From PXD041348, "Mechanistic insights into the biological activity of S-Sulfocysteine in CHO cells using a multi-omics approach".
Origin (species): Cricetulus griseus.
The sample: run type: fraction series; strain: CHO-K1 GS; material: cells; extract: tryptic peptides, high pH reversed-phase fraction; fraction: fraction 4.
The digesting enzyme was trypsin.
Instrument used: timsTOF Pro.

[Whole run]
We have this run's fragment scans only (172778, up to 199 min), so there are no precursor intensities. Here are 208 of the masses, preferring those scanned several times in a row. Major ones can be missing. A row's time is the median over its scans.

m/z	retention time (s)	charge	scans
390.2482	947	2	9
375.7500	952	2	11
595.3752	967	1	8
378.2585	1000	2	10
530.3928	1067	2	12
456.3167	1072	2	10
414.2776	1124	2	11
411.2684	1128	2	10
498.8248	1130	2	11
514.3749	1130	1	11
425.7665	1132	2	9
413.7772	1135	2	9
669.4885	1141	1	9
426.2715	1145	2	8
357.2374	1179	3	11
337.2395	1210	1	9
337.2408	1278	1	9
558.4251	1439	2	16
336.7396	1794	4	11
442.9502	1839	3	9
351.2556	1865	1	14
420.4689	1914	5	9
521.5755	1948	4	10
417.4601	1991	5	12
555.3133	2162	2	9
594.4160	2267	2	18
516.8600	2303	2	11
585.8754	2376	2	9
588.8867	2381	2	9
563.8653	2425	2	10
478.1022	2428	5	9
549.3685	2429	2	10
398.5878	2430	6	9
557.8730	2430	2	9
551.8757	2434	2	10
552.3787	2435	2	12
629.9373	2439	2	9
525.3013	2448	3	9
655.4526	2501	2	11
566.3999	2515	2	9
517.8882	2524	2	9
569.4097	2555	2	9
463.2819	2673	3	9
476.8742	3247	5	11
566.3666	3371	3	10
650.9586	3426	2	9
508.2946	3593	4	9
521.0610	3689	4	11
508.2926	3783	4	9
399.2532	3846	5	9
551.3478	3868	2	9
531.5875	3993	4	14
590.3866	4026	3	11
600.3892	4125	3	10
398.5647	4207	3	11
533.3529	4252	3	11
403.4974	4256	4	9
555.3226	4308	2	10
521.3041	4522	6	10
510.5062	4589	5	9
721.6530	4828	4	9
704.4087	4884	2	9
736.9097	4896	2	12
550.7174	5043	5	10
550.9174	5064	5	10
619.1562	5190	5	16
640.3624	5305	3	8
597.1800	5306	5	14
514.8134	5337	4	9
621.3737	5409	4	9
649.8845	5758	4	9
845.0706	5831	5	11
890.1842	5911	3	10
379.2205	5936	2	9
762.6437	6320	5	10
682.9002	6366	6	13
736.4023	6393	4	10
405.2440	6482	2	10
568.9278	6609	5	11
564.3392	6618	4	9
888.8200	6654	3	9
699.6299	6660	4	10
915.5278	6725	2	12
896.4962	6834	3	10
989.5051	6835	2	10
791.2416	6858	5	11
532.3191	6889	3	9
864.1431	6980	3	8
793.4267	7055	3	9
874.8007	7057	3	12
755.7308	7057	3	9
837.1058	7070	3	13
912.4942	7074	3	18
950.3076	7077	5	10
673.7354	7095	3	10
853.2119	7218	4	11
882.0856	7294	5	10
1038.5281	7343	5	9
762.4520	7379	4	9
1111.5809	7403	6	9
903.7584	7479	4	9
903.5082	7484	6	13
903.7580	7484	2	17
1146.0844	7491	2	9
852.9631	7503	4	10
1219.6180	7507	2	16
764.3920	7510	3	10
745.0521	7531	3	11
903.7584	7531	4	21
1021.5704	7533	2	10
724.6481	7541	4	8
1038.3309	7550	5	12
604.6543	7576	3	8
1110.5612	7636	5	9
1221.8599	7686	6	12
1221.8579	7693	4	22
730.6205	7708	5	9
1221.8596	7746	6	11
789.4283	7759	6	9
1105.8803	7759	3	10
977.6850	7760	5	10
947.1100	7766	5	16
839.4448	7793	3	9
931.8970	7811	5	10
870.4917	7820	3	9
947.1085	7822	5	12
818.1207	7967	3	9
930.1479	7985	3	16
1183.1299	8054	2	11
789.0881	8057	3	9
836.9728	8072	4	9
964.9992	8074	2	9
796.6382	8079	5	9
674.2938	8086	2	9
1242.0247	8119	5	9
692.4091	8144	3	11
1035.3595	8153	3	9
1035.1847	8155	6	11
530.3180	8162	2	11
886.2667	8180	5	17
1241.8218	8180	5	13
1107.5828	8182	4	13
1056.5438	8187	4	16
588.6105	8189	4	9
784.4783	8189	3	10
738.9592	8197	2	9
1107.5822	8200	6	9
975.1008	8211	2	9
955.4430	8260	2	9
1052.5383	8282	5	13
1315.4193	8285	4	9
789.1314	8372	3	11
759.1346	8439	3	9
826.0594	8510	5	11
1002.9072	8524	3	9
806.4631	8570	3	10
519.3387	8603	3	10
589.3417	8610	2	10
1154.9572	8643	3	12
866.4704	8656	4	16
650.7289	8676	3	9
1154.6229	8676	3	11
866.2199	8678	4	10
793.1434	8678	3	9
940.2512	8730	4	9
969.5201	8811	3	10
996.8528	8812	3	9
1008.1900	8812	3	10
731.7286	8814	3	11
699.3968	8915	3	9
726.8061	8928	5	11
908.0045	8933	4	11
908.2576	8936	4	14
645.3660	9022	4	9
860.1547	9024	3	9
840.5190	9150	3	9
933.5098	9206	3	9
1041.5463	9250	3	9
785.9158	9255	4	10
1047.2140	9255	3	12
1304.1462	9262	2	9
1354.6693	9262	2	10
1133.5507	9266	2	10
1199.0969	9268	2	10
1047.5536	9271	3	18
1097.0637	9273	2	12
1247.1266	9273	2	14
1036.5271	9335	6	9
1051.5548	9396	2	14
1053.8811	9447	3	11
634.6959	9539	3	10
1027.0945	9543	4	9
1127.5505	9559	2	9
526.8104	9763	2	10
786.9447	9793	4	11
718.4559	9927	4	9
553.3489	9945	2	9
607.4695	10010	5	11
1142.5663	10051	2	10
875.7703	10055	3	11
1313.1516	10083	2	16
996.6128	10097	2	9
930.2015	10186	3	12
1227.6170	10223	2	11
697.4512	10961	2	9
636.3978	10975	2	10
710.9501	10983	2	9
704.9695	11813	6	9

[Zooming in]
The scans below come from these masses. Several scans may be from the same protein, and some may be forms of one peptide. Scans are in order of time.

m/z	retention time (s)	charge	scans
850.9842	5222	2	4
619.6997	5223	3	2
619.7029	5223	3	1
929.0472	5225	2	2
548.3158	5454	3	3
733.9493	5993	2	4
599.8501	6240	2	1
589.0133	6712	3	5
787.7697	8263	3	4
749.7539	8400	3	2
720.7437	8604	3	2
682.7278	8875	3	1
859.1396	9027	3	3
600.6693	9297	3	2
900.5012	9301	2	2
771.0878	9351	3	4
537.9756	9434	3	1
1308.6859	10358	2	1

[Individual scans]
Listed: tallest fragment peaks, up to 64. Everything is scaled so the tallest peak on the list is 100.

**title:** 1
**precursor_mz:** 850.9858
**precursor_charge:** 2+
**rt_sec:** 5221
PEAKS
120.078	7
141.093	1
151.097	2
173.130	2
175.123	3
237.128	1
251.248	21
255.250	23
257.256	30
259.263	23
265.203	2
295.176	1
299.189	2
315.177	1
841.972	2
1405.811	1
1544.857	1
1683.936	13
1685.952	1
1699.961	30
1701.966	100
Peak identities: 120.078 = F immonium
Plausible peptides:
1. (tmtpro)-FQSLNAEVGK(tmtpro): uncertain
Protein: Leukocyte elastase inhibitor (Serpinb1, G3GWX6), if the peptide is right

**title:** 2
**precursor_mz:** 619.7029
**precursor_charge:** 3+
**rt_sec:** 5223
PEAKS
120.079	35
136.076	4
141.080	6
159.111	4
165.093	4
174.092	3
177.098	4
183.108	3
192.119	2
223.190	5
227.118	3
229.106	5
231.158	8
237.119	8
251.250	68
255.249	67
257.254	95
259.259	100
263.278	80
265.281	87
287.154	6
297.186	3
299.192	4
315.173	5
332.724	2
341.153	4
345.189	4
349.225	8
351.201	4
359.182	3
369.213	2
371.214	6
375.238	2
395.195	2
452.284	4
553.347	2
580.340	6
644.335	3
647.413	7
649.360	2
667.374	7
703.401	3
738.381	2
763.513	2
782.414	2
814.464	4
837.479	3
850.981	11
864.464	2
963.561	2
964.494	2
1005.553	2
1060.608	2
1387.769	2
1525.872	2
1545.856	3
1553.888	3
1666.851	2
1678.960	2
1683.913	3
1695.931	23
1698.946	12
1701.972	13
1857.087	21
Peak identities: 120.079 = F immonium, 1857.087 = p, 647.413 = y3-NH3, 667.374 = b3, 580.340 = b2, 452.284 = b1, 703.401 = y10++, 763.513 = y4, 649.360 = b3-H2O, 1060.608 = y7-NH3, 332.724 = y3++
Plausible peptides:
1. (tmtpro)-FQSLNAEVGK(tmtpro)R: probable
Protein: Leukocyte elastase inhibitor (Serpinb1, G3GWX6)

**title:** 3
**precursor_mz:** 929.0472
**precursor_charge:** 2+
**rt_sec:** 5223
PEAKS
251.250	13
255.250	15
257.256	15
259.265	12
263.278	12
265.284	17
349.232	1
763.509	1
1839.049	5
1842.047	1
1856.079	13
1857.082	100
Peak identities: 1857.082 = p, 763.509 = y4
Plausible peptides:
1. (tmtpro)-FQSLNAEVGK(tmtpro)R: uncertain
Protein: Leukocyte elastase inhibitor (Serpinb1, G3GWX6), if the peptide is right

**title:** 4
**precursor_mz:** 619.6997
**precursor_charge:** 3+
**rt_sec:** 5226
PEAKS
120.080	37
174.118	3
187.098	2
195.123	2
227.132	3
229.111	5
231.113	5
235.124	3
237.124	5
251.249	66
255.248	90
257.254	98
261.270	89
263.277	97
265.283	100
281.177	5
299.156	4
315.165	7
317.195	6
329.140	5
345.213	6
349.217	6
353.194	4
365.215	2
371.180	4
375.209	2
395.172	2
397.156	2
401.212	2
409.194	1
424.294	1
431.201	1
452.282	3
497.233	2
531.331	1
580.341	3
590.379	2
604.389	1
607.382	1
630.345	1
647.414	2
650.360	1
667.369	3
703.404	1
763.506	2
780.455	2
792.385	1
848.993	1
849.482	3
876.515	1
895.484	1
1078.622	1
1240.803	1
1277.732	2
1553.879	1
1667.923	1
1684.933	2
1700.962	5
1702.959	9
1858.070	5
The same precursor as scan 2 and at about the same time. Shared peaks include scan 2's b1, b2, b3, y4 and y10++.
Peak identities: 120.080 = F immonium, 667.369 = b3, 580.341 = b2, 452.282 = b1, 763.506 = y4, 780.455 = b4, 1277.732 = y9, 647.414 = y3-NH3, 703.404 = y10++
Plausible peptides:
1. (tmtpro)-FQSLNAEVGK(tmtpro)R: probable
Protein: Leukocyte elastase inhibitor (Serpinb1, G3GWX6)

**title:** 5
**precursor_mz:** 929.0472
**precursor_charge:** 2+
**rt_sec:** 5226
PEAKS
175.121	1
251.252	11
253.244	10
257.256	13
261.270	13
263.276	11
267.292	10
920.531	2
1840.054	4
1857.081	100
Peak identities: 1857.081 = p, 920.531 = p-NH3++, 175.121 = y1
Plausible peptides:
1. (tmtpro)-FQSLNAEVGK(tmtpro)R: uncertain
Protein: Leukocyte elastase inhibitor (Serpinb1, G3GWX6), if the peptide is right

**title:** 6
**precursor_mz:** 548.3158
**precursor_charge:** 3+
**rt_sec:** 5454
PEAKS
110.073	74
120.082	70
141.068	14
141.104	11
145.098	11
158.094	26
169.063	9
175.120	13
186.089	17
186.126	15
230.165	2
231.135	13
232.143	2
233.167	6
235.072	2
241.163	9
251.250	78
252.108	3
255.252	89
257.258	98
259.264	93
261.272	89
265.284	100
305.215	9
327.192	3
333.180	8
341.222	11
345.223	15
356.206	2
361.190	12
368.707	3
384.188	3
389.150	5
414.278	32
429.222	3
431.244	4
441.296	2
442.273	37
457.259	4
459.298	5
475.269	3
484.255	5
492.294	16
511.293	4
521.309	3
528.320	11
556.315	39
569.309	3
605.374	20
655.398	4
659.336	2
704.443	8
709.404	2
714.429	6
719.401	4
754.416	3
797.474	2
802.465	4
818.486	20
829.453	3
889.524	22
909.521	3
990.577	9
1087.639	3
Peak identities: 110.073 = H immonium, 120.082 = F immonium, 556.315 = b2, 442.273 = b1, 414.278 = a1, 158.094 = y1-NH3, 889.524 = y8, 818.486 = y7, 605.374 = y5, 492.294 = y4, 345.223 = y3, 175.120 = y1, 528.320 = a2, 990.577 = y9, 305.215 = whole tag, 704.443 = y6, 1087.639 = y10, 384.188 = internal-NPTA, 754.416 = b4, 327.192 = b3++, 475.269 = y4-NH3, 368.707 = b4-H2O++, 232.143 = y2
Plausible peptides:
1. (tmtpro)-HNPTANVLFLGR: secure
Protein: Leukocyte elastase inhibitor (Serpinb1, G3GWX6)

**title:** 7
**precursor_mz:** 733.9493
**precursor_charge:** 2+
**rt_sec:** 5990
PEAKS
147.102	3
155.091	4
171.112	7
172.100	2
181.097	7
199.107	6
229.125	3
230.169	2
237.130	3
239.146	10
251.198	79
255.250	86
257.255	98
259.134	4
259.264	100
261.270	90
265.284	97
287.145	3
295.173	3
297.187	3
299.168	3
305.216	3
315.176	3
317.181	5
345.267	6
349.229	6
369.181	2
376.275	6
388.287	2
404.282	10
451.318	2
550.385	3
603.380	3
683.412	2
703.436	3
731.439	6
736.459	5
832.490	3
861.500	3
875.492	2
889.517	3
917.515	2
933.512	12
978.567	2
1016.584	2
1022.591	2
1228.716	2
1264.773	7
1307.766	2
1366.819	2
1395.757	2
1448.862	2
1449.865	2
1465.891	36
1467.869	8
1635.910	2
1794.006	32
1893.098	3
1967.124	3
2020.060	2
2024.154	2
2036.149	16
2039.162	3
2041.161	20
Peak identities: 731.439 = b4, 736.459 = y3, 889.517 = a5, 305.216 = whole tag, 703.436 = a4, 603.380 = b3, 550.385 = y2, 978.567 = y5, 451.318 = y1, 917.515 = b5, 1016.584 = b6
Plausible peptides:
1. (tmtpro)-AINQWVK(tmtpro): probable
Protein: Leukocyte elastase inhibitor (Serpinb1, G3GWX6)

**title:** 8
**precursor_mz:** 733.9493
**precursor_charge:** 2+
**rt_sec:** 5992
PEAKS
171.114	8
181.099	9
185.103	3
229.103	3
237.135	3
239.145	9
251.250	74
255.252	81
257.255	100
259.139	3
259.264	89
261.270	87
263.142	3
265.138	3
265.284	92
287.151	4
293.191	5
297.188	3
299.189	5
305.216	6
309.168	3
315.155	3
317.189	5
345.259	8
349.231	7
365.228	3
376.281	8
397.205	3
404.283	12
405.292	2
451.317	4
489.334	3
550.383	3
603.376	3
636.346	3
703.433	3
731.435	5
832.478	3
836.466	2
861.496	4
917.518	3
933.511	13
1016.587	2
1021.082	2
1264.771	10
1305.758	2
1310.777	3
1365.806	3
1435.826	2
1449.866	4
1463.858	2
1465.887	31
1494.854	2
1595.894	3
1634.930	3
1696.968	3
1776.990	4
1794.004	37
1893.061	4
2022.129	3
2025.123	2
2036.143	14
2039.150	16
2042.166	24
Same precursor as scan 7 and at about the same time. The peaks in common include scan 7's b3, b4, b5, b6, y1 and y2.
Peak identities: 305.216 = whole tag, 731.435 = b4, 451.317 = y1, 550.383 = y2, 917.518 = b5, 489.334 = b2, 603.376 = b3, 1016.587 = b6
Plausible peptides:
1. (tmtpro)-AINQWVK(tmtpro): probable
Protein: Leukocyte elastase inhibitor (Serpinb1, G3GWX6)

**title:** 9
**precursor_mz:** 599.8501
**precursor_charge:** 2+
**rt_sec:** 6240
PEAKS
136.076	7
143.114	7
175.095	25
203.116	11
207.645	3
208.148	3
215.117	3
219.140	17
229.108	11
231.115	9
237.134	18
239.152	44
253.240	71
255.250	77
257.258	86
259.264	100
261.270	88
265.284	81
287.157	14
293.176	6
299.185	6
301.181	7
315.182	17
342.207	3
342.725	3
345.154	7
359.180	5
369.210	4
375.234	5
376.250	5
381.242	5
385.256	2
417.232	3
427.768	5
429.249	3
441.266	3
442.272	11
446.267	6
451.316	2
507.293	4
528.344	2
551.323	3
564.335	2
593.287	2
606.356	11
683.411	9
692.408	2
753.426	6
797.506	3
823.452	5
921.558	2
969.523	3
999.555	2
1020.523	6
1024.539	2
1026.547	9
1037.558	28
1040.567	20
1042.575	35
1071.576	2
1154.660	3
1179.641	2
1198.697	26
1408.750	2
Peak identities: 1198.697 = p, 315.182 = y3-H2O, 606.356 = b3, 753.426 = b4, 446.267 = y4, 376.250 = b1, 823.452 = y7, 507.293 = b2, 429.249 = y4-NH3, 692.408 = y6
Plausible peptides:
1. (tmtpro)-AMVFLGTR: outside chance
Protein: Leukocyte elastase inhibitor (Serpinb1, G3GWX6), if the peptide is right

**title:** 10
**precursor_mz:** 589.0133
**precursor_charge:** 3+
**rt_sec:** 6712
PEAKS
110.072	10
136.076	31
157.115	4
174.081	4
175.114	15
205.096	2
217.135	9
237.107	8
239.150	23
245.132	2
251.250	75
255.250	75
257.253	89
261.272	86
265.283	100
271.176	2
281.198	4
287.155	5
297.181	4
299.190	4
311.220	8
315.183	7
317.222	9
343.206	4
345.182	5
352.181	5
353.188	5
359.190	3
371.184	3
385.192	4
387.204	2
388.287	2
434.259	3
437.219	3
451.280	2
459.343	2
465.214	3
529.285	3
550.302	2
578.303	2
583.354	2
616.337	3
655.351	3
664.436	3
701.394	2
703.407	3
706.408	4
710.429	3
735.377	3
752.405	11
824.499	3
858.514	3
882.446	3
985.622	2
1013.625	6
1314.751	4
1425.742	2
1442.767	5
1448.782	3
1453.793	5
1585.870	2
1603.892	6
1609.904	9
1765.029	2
Peak identities: 136.076 = Y immonium, 752.405 = y6, 1013.625 = b3, 1314.751 = b6, 434.259 = b1, 735.377 = y6-NH3, 882.446 = y7-NH3, 655.351 = y5, 271.176 = y2-NH3, 1765.029 = p, 985.622 = a3
Plausible peptides:
1. (tmtpro)-EK(tmtpro)FPFGYIR: probable
Protein: Leukocyte elastase inhibitor (Serpinb1, G3GWX6)

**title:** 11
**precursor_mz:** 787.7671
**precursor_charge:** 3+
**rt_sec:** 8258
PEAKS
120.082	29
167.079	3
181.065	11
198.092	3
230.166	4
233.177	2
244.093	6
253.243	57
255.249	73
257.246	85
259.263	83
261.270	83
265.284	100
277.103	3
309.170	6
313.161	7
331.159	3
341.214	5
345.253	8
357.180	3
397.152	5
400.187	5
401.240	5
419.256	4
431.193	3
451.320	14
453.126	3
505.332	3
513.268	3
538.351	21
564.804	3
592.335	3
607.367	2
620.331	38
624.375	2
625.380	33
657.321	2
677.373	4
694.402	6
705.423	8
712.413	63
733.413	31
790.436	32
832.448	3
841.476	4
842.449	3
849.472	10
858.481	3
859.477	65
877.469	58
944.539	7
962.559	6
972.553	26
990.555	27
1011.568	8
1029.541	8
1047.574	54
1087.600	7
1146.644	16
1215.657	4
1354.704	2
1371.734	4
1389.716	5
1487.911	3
Peak identities: 859.477 = y5, 712.413 = y4, 877.469 = b6, 1047.574 = b8, 620.331 = b3, 625.380 = y3, 790.436 = b5, 733.413 = b4, 120.082 = F immonium, 990.555 = b7, 972.553 = y6, 538.351 = y2, 1146.644 = b9, 451.320 = y1, 849.472 = a6, 705.423 = a4, 1087.600 = y7, 962.559 = a7, 244.093 = internal-QD, 694.402 = y4-H2O, 1389.716 = b11, 1371.734 = y10, 419.256 = b1, 677.373 = y10-H2O++, 1215.657 = y8, 841.476 = y5-H2O, 592.335 = a3, 842.449 = y5-NH3, 607.367 = y3-H2O, 1354.704 = y10-NH3
Plausible peptides:
1. (tmtpro)-NSNLGSLGVQDLFSSSK(tmtpro): secure
Protein: Leukocyte elastase inhibitor (Serpinb1, G3GWX6)

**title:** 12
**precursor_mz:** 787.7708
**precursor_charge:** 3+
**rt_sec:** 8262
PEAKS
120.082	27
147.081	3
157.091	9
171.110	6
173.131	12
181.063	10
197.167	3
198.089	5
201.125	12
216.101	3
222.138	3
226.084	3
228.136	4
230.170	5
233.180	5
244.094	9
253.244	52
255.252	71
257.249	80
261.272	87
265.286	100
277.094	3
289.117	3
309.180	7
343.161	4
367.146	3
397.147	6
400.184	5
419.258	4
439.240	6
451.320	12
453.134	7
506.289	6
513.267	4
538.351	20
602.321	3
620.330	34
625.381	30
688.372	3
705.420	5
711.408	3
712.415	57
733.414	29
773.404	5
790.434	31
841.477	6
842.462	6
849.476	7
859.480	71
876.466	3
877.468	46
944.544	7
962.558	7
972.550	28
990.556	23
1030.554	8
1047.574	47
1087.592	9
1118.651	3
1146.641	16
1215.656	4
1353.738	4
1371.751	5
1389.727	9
The same precursor as scan 11 and at about the same time. The peaks in common include that scan's y1, y2, y3, y4, y5, y7, y8 and y10.
Peak identities: 859.480 = y5, 712.415 = y4, 1047.574 = b8, 877.468 = b6, 620.330 = b3, 790.434 = b5, 625.381 = y3, 733.414 = b4, 120.082 = F immonium, 990.556 = b7, 538.351 = y2, 1146.641 = b9, 201.125 = internal-SL, 451.320 = y1, 1389.727 = b11, 244.094 = internal-QD, 1087.592 = y7, 1030.554 = b8-NH3, 962.558 = a7, 849.476 = a6, 841.477 = y5-H2O, 842.462 = y5-NH3, 506.289 = b2, 705.420 = a4, 773.404 = b5-NH3, 1371.751 = y10, 400.184 = internal-GVQD, 419.258 = b1, 228.136 = internal-NL, 1215.656 = y8, 1353.738 = y10-H2O, 343.161 = internal-VQD, 602.321 = b3-H2O, 1118.651 = a9
Plausible peptides:
1. (tmtpro)-NSNLGSLGVQDLFSSSK(tmtpro): secure
Protein: Leukocyte elastase inhibitor (Serpinb1, G3GWX6)

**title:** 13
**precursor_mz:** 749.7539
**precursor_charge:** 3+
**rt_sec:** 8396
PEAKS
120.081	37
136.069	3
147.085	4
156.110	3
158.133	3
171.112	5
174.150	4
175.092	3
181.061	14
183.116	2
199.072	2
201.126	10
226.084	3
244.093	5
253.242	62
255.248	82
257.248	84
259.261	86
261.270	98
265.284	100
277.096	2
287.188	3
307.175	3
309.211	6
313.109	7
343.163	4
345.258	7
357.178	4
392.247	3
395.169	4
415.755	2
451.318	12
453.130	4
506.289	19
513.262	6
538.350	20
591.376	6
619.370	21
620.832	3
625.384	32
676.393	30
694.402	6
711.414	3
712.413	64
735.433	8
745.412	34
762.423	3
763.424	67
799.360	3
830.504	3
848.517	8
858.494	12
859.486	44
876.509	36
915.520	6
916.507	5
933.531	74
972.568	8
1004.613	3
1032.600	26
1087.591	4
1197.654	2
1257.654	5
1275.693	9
Against scan 11, this peptide measures about 114.04 Da lighter. Shared peaks include scan 11's y1, y2, y3, y4, y5, y6 and y7. Shifted by that mass: scan 11's b3 to 506.289 (b2 here), b4 to 619.370 (b3 here), b5 to 676.393 (b4 here), b6 to 763.424 (b5 here), b7 to 876.509 (b6 here).
Peak identities: 933.531 = b7, 763.424 = b5, 712.413 = y4, 859.486 = y5, 120.081 = F immonium, 876.509 = b6, 745.412 = b5-H2O, 625.384 = y3, 676.393 = b4, 1032.600 = b8, 619.370 = b3, 538.350 = y2, 506.289 = b2, 451.318 = y1, 858.494 = b6-H2O, 1275.693 = b10, 972.568 = y6, 848.517 = a6, 735.433 = a5, 915.520 = b7-H2O, 591.376 = a3, 694.402 = y4-H2O, 171.112 = internal-LG, 916.507 = b7-NH3, 244.093 = internal-QD, 343.163 = internal-VQD, 357.178 = internal-QDL, 1087.591 = y7, 392.247 = b1, 1197.654 = y8-H2O
Plausible peptides:
1. (tmtpro)-SNLGSLGVQDLFSSSK(tmtpro): secure
Protein: Leukocyte elastase inhibitor (Serpinb1, G3GWX6)

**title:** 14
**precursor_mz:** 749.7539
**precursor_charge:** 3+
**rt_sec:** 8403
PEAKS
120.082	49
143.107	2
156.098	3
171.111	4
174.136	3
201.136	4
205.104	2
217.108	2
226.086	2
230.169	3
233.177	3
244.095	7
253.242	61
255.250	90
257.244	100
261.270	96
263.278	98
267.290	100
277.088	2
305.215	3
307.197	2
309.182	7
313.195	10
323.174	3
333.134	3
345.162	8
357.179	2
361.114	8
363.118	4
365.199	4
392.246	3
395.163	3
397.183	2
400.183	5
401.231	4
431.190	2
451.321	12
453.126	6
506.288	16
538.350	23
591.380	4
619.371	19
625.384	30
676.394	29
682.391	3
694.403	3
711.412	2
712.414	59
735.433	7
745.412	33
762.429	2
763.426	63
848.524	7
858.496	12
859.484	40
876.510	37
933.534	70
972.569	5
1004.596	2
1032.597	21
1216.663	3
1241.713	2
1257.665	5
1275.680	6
Same precursor as scan 13 and at about the same time. The peaks in common include that scan's b8, b10, y1, y2, y3, y4, y5 and y6.
Peak identities: 933.534 = b7, 763.426 = b5, 712.414 = y4, 120.082 = F immonium, 859.484 = y5, 876.510 = b6, 745.412 = b5-H2O, 625.384 = y3, 676.394 = b4, 538.350 = y2, 1032.597 = b8, 619.371 = b3, 506.288 = b2, 858.496 = b6-H2O, 451.321 = y1, 313.195 = y3++, 735.433 = a5, 1275.680 = b10, 400.183 = internal-GVQD, 1257.665 = b10-H2O, 972.569 = y6, 171.111 = internal-LG, 591.380 = a3, 305.215 = whole tag, 392.246 = b1, 694.403 = y4-H2O, 357.179 = internal-QDL
Plausible peptides:
1. (tmtpro)-SNLGSLGVQDLFSSSK(tmtpro): secure
Protein: Leukocyte elastase inhibitor (Serpinb1, G3GWX6)

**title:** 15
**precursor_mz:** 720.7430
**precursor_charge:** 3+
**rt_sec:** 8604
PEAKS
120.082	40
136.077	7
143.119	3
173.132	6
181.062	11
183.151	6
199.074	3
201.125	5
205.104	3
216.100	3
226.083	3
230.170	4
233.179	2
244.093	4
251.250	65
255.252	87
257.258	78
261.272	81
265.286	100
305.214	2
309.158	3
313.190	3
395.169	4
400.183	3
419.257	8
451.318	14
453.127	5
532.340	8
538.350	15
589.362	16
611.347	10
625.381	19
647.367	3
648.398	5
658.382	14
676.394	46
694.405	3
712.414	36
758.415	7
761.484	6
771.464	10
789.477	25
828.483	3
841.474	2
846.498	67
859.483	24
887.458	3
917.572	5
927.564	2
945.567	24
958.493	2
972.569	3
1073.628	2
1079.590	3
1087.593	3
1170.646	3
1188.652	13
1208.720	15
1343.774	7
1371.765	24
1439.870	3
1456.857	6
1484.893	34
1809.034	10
Compared with scan 13, this peptide measures about 87.03 Da lighter. The peaks in common include that scan's y1, y2, y3, y4, y5, y6 and y7. Moved by the same mass: that scan's b2 to 419.257 (b1 here), b3 to 532.340 (b2 here), b4 to 589.362 (b3 here), b5 to 676.394 (b4 here), b6 to 789.477 (b5 here).
Peak identities: 846.498 = b6, 676.394 = b4, 120.082 = F immonium, 712.414 = y4, 789.477 = b5, 859.483 = y5, 945.567 = b7, 625.381 = y3, 589.362 = b3, 538.350 = y2, 451.318 = y1, 658.382 = b4-H2O, 1188.652 = b9, 771.464 = b5-H2O, 419.257 = b1, 532.340 = b2, 761.484 = a5, 917.572 = a7, 648.398 = a4, 201.125 = internal-SL, 244.093 = internal-QD, 828.483 = b6-H2O, 1087.593 = y7, 972.569 = y6, 1170.646 = b9-H2O, 400.183 = internal-GVQD, 694.405 = y4-H2O, 1073.628 = b8, 305.214 = whole tag, 927.564 = b7-H2O, 841.474 = y5-H2O
Plausible peptides:
1. (tmtpro)-NLGSLGVQDLFSSSK(tmtpro): secure
Protein: Leukocyte elastase inhibitor (Serpinb1, G3GWX6)

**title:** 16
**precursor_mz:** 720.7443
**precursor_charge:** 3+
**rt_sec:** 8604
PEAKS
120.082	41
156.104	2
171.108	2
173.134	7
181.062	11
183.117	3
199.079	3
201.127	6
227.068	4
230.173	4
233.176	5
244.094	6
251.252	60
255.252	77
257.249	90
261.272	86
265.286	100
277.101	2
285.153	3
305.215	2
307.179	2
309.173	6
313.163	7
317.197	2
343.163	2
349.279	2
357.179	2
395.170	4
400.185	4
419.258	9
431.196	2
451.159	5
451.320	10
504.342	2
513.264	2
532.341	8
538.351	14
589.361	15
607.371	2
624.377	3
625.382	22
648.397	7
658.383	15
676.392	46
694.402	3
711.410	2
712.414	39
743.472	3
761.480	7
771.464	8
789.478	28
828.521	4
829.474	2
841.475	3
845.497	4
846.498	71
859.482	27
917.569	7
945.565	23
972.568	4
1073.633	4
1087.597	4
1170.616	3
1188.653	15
Same precursor as scan 15 and at about the same time. The peaks in common include scan 15's b9, y1, y2, y3, y4, y5, y6 and y7.
Peak identities: 846.498 = b6, 676.392 = b4, 120.082 = F immonium, 712.414 = y4, 789.478 = b5, 859.482 = y5, 945.565 = b7, 625.382 = y3, 589.361 = b3, 1188.653 = b9, 658.383 = b4-H2O, 538.351 = y2, 451.320 = y1, 419.258 = b1, 771.464 = b5-H2O, 532.341 = b2, 917.569 = a7, 648.397 = a4, 761.480 = a5, 244.094 = internal-QD, 400.185 = internal-GVQD, 1073.633 = b8, 972.568 = y6, 1087.597 = y7, 694.402 = y4-H2O, 841.475 = y5-H2O, 285.153 = internal-GVQ, 607.371 = y3-H2O, 829.474 = b6-NH3, 504.342 = a2, 343.163 = internal-VQD, 305.215 = whole tag, 357.179 = internal-QDL
Plausible peptides:
1. (tmtpro)-NLGSLGVQDLFSSSK(tmtpro): secure
Protein: Leukocyte elastase inhibitor (Serpinb1, G3GWX6)

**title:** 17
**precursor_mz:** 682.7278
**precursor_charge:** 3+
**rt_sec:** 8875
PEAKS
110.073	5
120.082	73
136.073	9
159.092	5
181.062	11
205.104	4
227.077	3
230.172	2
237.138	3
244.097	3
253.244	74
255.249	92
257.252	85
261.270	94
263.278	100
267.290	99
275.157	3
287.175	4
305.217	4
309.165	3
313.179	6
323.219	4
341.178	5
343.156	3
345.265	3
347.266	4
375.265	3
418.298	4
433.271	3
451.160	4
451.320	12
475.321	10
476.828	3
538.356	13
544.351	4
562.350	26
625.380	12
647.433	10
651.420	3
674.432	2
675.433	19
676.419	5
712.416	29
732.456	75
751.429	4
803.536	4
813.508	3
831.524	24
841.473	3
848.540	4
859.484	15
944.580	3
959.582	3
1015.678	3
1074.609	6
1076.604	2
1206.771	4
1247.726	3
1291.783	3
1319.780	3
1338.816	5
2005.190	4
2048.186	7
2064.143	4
Against scan 15, the neutral mass is about 114.05 Da lighter. Recurring here: that scan's y1, y2, y3, y4 and y5. Shifted by that mass: that scan's b2 to 418.298 (b1 here), b3 to 475.321 (b2 here), b4 to 562.350 (b3 here), b5 to 675.433 (b4 here), b6 to 732.456 (b5 here).
Peak identities: 732.456 = b5, 120.082 = F immonium, 712.416 = y4, 562.350 = b3, 831.524 = b6, 675.433 = b4, 859.484 = y5, 538.356 = y2, 451.320 = y1, 625.380 = y3, 475.321 = b2, 1074.609 = b8, 418.298 = b1, 959.582 = b7, 841.473 = y5-H2O, 813.508 = b6-H2O
Plausible peptides:
1. (tmtpro)-LGSLGVQDLFSSSK(tmtpro): secure
Protein: Leukocyte elastase inhibitor (Serpinb1, G3GWX6)

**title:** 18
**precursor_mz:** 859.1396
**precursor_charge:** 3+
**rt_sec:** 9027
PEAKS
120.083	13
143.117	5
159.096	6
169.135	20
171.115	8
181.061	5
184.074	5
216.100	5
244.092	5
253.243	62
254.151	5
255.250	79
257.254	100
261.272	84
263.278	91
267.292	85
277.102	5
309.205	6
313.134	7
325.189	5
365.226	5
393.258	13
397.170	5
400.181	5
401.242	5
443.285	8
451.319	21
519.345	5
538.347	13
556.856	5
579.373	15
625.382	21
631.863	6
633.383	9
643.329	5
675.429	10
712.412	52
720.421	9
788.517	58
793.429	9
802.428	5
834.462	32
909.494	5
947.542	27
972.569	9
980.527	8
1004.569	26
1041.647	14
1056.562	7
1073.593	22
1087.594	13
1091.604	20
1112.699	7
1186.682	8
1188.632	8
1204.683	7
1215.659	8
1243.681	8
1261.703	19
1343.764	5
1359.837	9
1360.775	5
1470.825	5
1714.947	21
Against scan 12, the neutral mass is about 214.11 Da heavier. The peaks in common include scan 12's y1, y2, y3, y4, y7 and y8. Shifted by that mass: scan 12's b4 to 947.542 (b6 here), b7 to 1204.683 (b9 here), b8 to 1261.703 (b10 here), b9 to 1360.775 (b11 here).
Peak identities: 712.412 = y4, 834.462 = b5, 947.542 = b6, 1004.569 = b7, 1073.593 = b8-H2O, 625.382 = y3, 451.319 = y1, 1091.604 = b8, 1261.703 = b10, 538.347 = y2, 120.083 = F immonium, 1087.594 = y7, 972.569 = y6, 720.421 = b4, 633.383 = b3, 1186.682 = b9-H2O, 1243.681 = b10-H2O, 1215.659 = y8, 1204.683 = b9, 1470.825 = b12-H2O, 400.181 = internal-GVQD, 1360.775 = b11, 519.345 = b2
Plausible peptides:
1. (tmtpro)-TLNSNLGSLGVQDLFSSSK(tmtpro): secure
Protein: Leukocyte elastase inhibitor (Serpinb1, G3GWX6)

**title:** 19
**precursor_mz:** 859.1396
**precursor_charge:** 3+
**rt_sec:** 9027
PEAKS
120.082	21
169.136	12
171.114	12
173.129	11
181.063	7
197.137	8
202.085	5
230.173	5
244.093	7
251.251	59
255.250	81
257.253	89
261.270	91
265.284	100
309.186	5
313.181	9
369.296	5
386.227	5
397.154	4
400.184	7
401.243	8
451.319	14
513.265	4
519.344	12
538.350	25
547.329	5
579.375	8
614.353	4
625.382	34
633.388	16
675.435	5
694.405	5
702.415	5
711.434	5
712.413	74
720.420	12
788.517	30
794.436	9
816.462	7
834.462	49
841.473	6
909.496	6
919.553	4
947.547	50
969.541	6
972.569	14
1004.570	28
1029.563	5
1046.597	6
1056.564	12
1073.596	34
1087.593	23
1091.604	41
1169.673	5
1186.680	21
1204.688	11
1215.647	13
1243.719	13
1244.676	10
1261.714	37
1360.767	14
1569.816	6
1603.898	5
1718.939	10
The same precursor as scan 18 and at about the same time. The peaks in common include that scan's b11, y1, y2, y3, y4, y6, y7 and y8.
Peak identities: 712.413 = y4, 947.547 = b6, 834.462 = b5, 1091.604 = b8, 1261.714 = b10, 1073.596 = b8-H2O, 625.382 = y3, 1004.570 = b7, 538.350 = y2, 1087.593 = y7, 120.082 = F immonium, 1186.680 = b9-H2O, 633.388 = b3, 1360.767 = b11, 972.569 = y6, 451.319 = y1, 1215.647 = y8, 720.420 = b4, 519.344 = b2, 171.114 = internal-LG, 1204.688 = b9, 1244.676 = b10-NH3, 244.093 = internal-QD, 816.462 = b5-H2O, 400.184 = internal-GVQD, 841.473 = y5-H2O, 694.405 = y4-H2O, 702.415 = b4-H2O, 919.553 = a6
Plausible peptides:
1. (tmtpro)-TLNSNLGSLGVQDLFSSSK(tmtpro): secure
Protein: Leukocyte elastase inhibitor (Serpinb1, G3GWX6)

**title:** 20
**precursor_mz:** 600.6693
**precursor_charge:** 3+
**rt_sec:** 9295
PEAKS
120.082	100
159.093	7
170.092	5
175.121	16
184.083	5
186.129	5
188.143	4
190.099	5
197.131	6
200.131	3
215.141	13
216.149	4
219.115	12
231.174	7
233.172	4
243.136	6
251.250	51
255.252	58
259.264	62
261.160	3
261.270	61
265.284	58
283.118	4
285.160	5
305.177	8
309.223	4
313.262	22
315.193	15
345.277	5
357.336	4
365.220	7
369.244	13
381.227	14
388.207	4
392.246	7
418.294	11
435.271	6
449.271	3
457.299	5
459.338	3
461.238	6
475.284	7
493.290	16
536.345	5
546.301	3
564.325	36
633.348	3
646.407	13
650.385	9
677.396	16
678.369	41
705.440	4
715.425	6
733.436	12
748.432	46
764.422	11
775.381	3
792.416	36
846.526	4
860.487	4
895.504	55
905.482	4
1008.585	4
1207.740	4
Peak identities: 120.082 = F immonium, 895.504 = y7, 748.432 = y6, 678.369 = b4, 564.325 = b3, 792.416 = b5, 493.290 = b2, 677.396 = y5, 175.121 = y1, 764.422 = a5, 392.246 = b1, 475.284 = b2-H2O, 435.271 = y3, 461.238 = internal-FALE, 1008.585 = y8, 546.301 = y4-H2O, 775.381 = b5-NH3, 261.160 = internal-LF
Plausible peptides:
1. (tmtpro)-STANNLFALELFR: secure
Protein: Leukocyte elastase inhibitor (Serpinb1, G3GWX6)

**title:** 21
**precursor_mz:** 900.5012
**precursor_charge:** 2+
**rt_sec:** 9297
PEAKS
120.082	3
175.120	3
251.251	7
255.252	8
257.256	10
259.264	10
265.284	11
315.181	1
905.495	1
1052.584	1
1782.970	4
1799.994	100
Peak identities: 1799.994 = p, 175.120 = y1, 120.082 = F immonium, 905.495 = b6, 1052.584 = b7
Plausible peptides:
1. (tmtpro)-STANNLFALELFR: probable
Protein: Leukocyte elastase inhibitor (Serpinb1, G3GWX6)

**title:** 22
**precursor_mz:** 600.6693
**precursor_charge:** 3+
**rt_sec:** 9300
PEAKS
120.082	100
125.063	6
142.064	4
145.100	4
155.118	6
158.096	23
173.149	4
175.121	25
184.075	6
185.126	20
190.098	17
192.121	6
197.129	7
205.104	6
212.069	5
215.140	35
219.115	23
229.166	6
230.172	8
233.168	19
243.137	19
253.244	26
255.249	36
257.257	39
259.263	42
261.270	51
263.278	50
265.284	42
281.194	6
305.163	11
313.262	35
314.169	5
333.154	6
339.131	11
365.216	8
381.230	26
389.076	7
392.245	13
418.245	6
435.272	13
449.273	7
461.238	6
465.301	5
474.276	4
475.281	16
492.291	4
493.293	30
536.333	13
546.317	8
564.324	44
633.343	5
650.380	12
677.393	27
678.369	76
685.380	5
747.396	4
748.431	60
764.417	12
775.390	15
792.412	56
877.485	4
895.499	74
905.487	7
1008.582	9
Same precursor as scan 20 and at about the same time. Shared peaks include scan 20's b4, b5, y1, y3, y5, y6, y7 and y8.
Peak identities: 120.082 = F immonium, 678.369 = b4, 895.499 = y7, 748.431 = y6, 792.412 = b5, 564.324 = b3, 493.293 = b2, 677.393 = y5, 175.121 = y1, 185.126 = internal-AL, 475.281 = b2-H2O, 775.390 = b5-NH3, 392.245 = b1, 435.272 = y3, 536.333 = a3, 764.417 = a5, 650.380 = a4, 305.163 = y2-NH3, 1008.582 = y8, 546.317 = b3-H2O, 905.487 = b6, 461.238 = internal-FALE, 418.245 = y3-NH3, 465.301 = a2, 314.169 = internal-ALE, 877.485 = y7-H2O
Plausible peptides:
1. (tmtpro)-STANNLFALELFR: secure
Protein: Leukocyte elastase inhibitor (Serpinb1, G3GWX6)

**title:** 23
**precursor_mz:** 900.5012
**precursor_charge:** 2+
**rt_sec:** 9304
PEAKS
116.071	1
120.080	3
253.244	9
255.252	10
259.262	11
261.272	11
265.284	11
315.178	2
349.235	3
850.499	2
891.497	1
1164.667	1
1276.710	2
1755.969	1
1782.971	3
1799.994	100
Peak identities: 1799.994 = p, 120.080 = F immonium, 891.497 = p-H2O++
Plausible peptides:
1. (tmtpro)-STANNLFALELFR: uncertain
Protein: Leukocyte elastase inhibitor (Serpinb1, G3GWX6), if the peptide is right

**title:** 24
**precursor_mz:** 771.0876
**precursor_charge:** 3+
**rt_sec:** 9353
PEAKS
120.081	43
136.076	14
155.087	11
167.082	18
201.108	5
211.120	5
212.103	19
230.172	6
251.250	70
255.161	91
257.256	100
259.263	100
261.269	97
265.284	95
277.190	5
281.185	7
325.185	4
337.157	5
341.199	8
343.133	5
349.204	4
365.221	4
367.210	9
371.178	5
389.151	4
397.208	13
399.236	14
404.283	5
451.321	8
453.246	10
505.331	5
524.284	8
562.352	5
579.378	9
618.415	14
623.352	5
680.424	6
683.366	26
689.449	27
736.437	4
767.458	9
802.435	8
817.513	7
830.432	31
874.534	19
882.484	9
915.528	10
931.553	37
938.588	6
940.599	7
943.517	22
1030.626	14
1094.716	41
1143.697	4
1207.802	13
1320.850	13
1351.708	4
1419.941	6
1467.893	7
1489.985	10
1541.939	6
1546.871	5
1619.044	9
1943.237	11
Peak identities: 120.081 = F immonium, 830.432 = b4, 683.366 = b3, 943.517 = b5, 136.076 = Y immonium, 915.528 = a5, 882.484 = y5, 579.378 = y2, 767.458 = y4, 802.435 = a4, 451.321 = y1, 680.424 = y3, 562.352 = y2-NH3, 1351.708 = y9-NH3
Plausible peptides:
1. (tmtpro)-TYNFLPEFLDSTQK(tmtpro): secure
Protein: Leukocyte elastase inhibitor (Serpinb1, G3GWX6)

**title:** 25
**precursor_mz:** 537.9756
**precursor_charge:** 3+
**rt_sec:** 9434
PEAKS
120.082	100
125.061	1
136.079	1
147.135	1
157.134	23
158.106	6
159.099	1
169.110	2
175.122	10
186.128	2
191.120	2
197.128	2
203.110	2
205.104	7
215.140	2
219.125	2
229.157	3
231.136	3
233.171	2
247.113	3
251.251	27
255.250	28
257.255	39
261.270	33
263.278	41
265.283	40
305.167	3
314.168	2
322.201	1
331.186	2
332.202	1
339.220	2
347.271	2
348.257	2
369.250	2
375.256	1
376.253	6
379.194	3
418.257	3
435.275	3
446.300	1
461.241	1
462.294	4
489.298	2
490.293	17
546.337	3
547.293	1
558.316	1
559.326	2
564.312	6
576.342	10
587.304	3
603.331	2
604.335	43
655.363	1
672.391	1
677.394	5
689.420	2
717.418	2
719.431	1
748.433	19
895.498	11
Relative to scan 20, the neutral mass is about 188.08 Da lighter. Recurring here: that scan's y1, y3, y5, y6 and y7. Moved by the same mass: that scan's b3 to 376.253 (b1 here), b4 to 490.293 (b2 here), b5 to 604.335 (b3 here).
Peak identities: 120.082 = F immonium, 604.335 = b3, 748.433 = y6, 490.293 = b2, 895.498 = y7, 576.342 = a3, 175.122 = y1, 376.253 = b1, 564.312 = y4, 677.394 = y5, 462.294 = a2, 435.275 = y3, 587.304 = b3-NH3, 314.168 = internal-ALE, 689.420 = a4, 348.257 = a1, 717.418 = b4, 461.241 = internal-FALE, 547.293 = y4-NH3
Plausible peptides:
1. (tmtpro)-ANNLFALELFR: secure
Protein: Leukocyte elastase inhibitor (Serpinb1, G3GWX6)

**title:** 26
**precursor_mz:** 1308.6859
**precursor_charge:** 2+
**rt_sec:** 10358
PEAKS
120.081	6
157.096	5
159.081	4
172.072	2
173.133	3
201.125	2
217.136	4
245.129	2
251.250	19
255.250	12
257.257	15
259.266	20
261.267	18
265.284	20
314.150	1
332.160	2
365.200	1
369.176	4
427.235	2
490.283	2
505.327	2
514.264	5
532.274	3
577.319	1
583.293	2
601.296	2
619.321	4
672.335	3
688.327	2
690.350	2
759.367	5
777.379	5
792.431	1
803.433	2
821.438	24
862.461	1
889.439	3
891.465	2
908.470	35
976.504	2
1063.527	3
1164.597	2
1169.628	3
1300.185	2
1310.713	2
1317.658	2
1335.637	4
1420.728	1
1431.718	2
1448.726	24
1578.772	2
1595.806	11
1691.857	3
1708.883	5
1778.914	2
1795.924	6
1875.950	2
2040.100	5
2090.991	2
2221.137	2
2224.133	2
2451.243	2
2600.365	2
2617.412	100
Peak identities: 908.470 = y9, 1448.726 = b11, 821.438 = y8, 1595.806 = b12, 120.081 = F immonium, 1795.924 = b14, 1708.883 = b13, 1335.637 = b10, 532.274 = internal-PFSIS, 1063.527 = b7, 1691.857 = b13-NH3, 1164.597 = b8, 1778.914 = b14-NH3, 1300.185 = p-NH3++, 803.433 = y8-H2O, 505.327 = b2, 976.504 = b6, 1875.950 = b15-NH3, 1317.658 = b10-H2O, 490.283 = y5, 1578.772 = b12-NH3, 332.160 = internal-SPF, 1431.718 = b11-NH3, 862.461 = b5, 1420.728 = a11, 314.150 = internal-SPF-H2O, 577.319 = y6
Plausible peptides:
1. (tmtpro)-SLNENNSTGNIFISPFSISSAL: secure
Protein: Leukocyte elastase inhibitor (Serpinb1, G3GWX6)

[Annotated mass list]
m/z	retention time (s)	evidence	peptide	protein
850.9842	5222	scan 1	(tmtpro)-FQSLNAEVGK(tmtpro) (uncertain)	Serpinb1, if the peptide is right
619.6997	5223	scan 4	(tmtpro)-FQSLNAEVGK(tmtpro)R	Serpinb1
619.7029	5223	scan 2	(tmtpro)-FQSLNAEVGK(tmtpro)R	Serpinb1
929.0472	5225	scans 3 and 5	(tmtpro)-FQSLNAEVGK(tmtpro)R (uncertain)	Serpinb1, if the peptide is right
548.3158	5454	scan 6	(tmtpro)-HNPTANVLFLGR	Serpinb1
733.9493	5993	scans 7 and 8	(tmtpro)-AINQWVK(tmtpro)	Serpinb1
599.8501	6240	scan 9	(tmtpro)-AMVFLGTR (only a guess)	Serpinb1, if the peptide is right
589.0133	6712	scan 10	(tmtpro)-EK(tmtpro)FPFGYIR	Serpinb1
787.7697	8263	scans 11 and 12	(tmtpro)-NSNLGSLGVQDLFSSSK(tmtpro)	Serpinb1
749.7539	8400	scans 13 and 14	(tmtpro)-SNLGSLGVQDLFSSSK(tmtpro)	Serpinb1
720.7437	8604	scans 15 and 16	(tmtpro)-NLGSLGVQDLFSSSK(tmtpro)	Serpinb1
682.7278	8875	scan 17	(tmtpro)-LGSLGVQDLFSSSK(tmtpro)	Serpinb1
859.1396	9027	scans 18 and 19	(tmtpro)-TLNSNLGSLGVQDLFSSSK(tmtpro)	Serpinb1
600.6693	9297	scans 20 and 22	(tmtpro)-STANNLFALELFR	Serpinb1
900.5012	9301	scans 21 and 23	(tmtpro)-STANNLFALELFR	Serpinb1
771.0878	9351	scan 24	(tmtpro)-TYNFLPEFLDSTQK(tmtpro)	Serpinb1
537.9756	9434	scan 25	(tmtpro)-ANNLFALELFR	Serpinb1
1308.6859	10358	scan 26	(tmtpro)-SLNENNSTGNIFISPFSISSAL	Serpinb1

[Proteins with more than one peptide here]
- Scans 2, 4, 6, 7, 8, 10, 11, 12, 13, 14, 15, 16, 17, 18, 19, 20, 21, 22, 24, 25 and 26: 13 peptides of Leukocyte elastase inhibitor (Serpinb1, G3GWX6). These scans cover residues 5-39, 70-80, 97-110, 131-137, 202-210, 283-301 and 364-375 of its 379 residues. Scans 1, 3, 5, 9 and 23 may belong here too.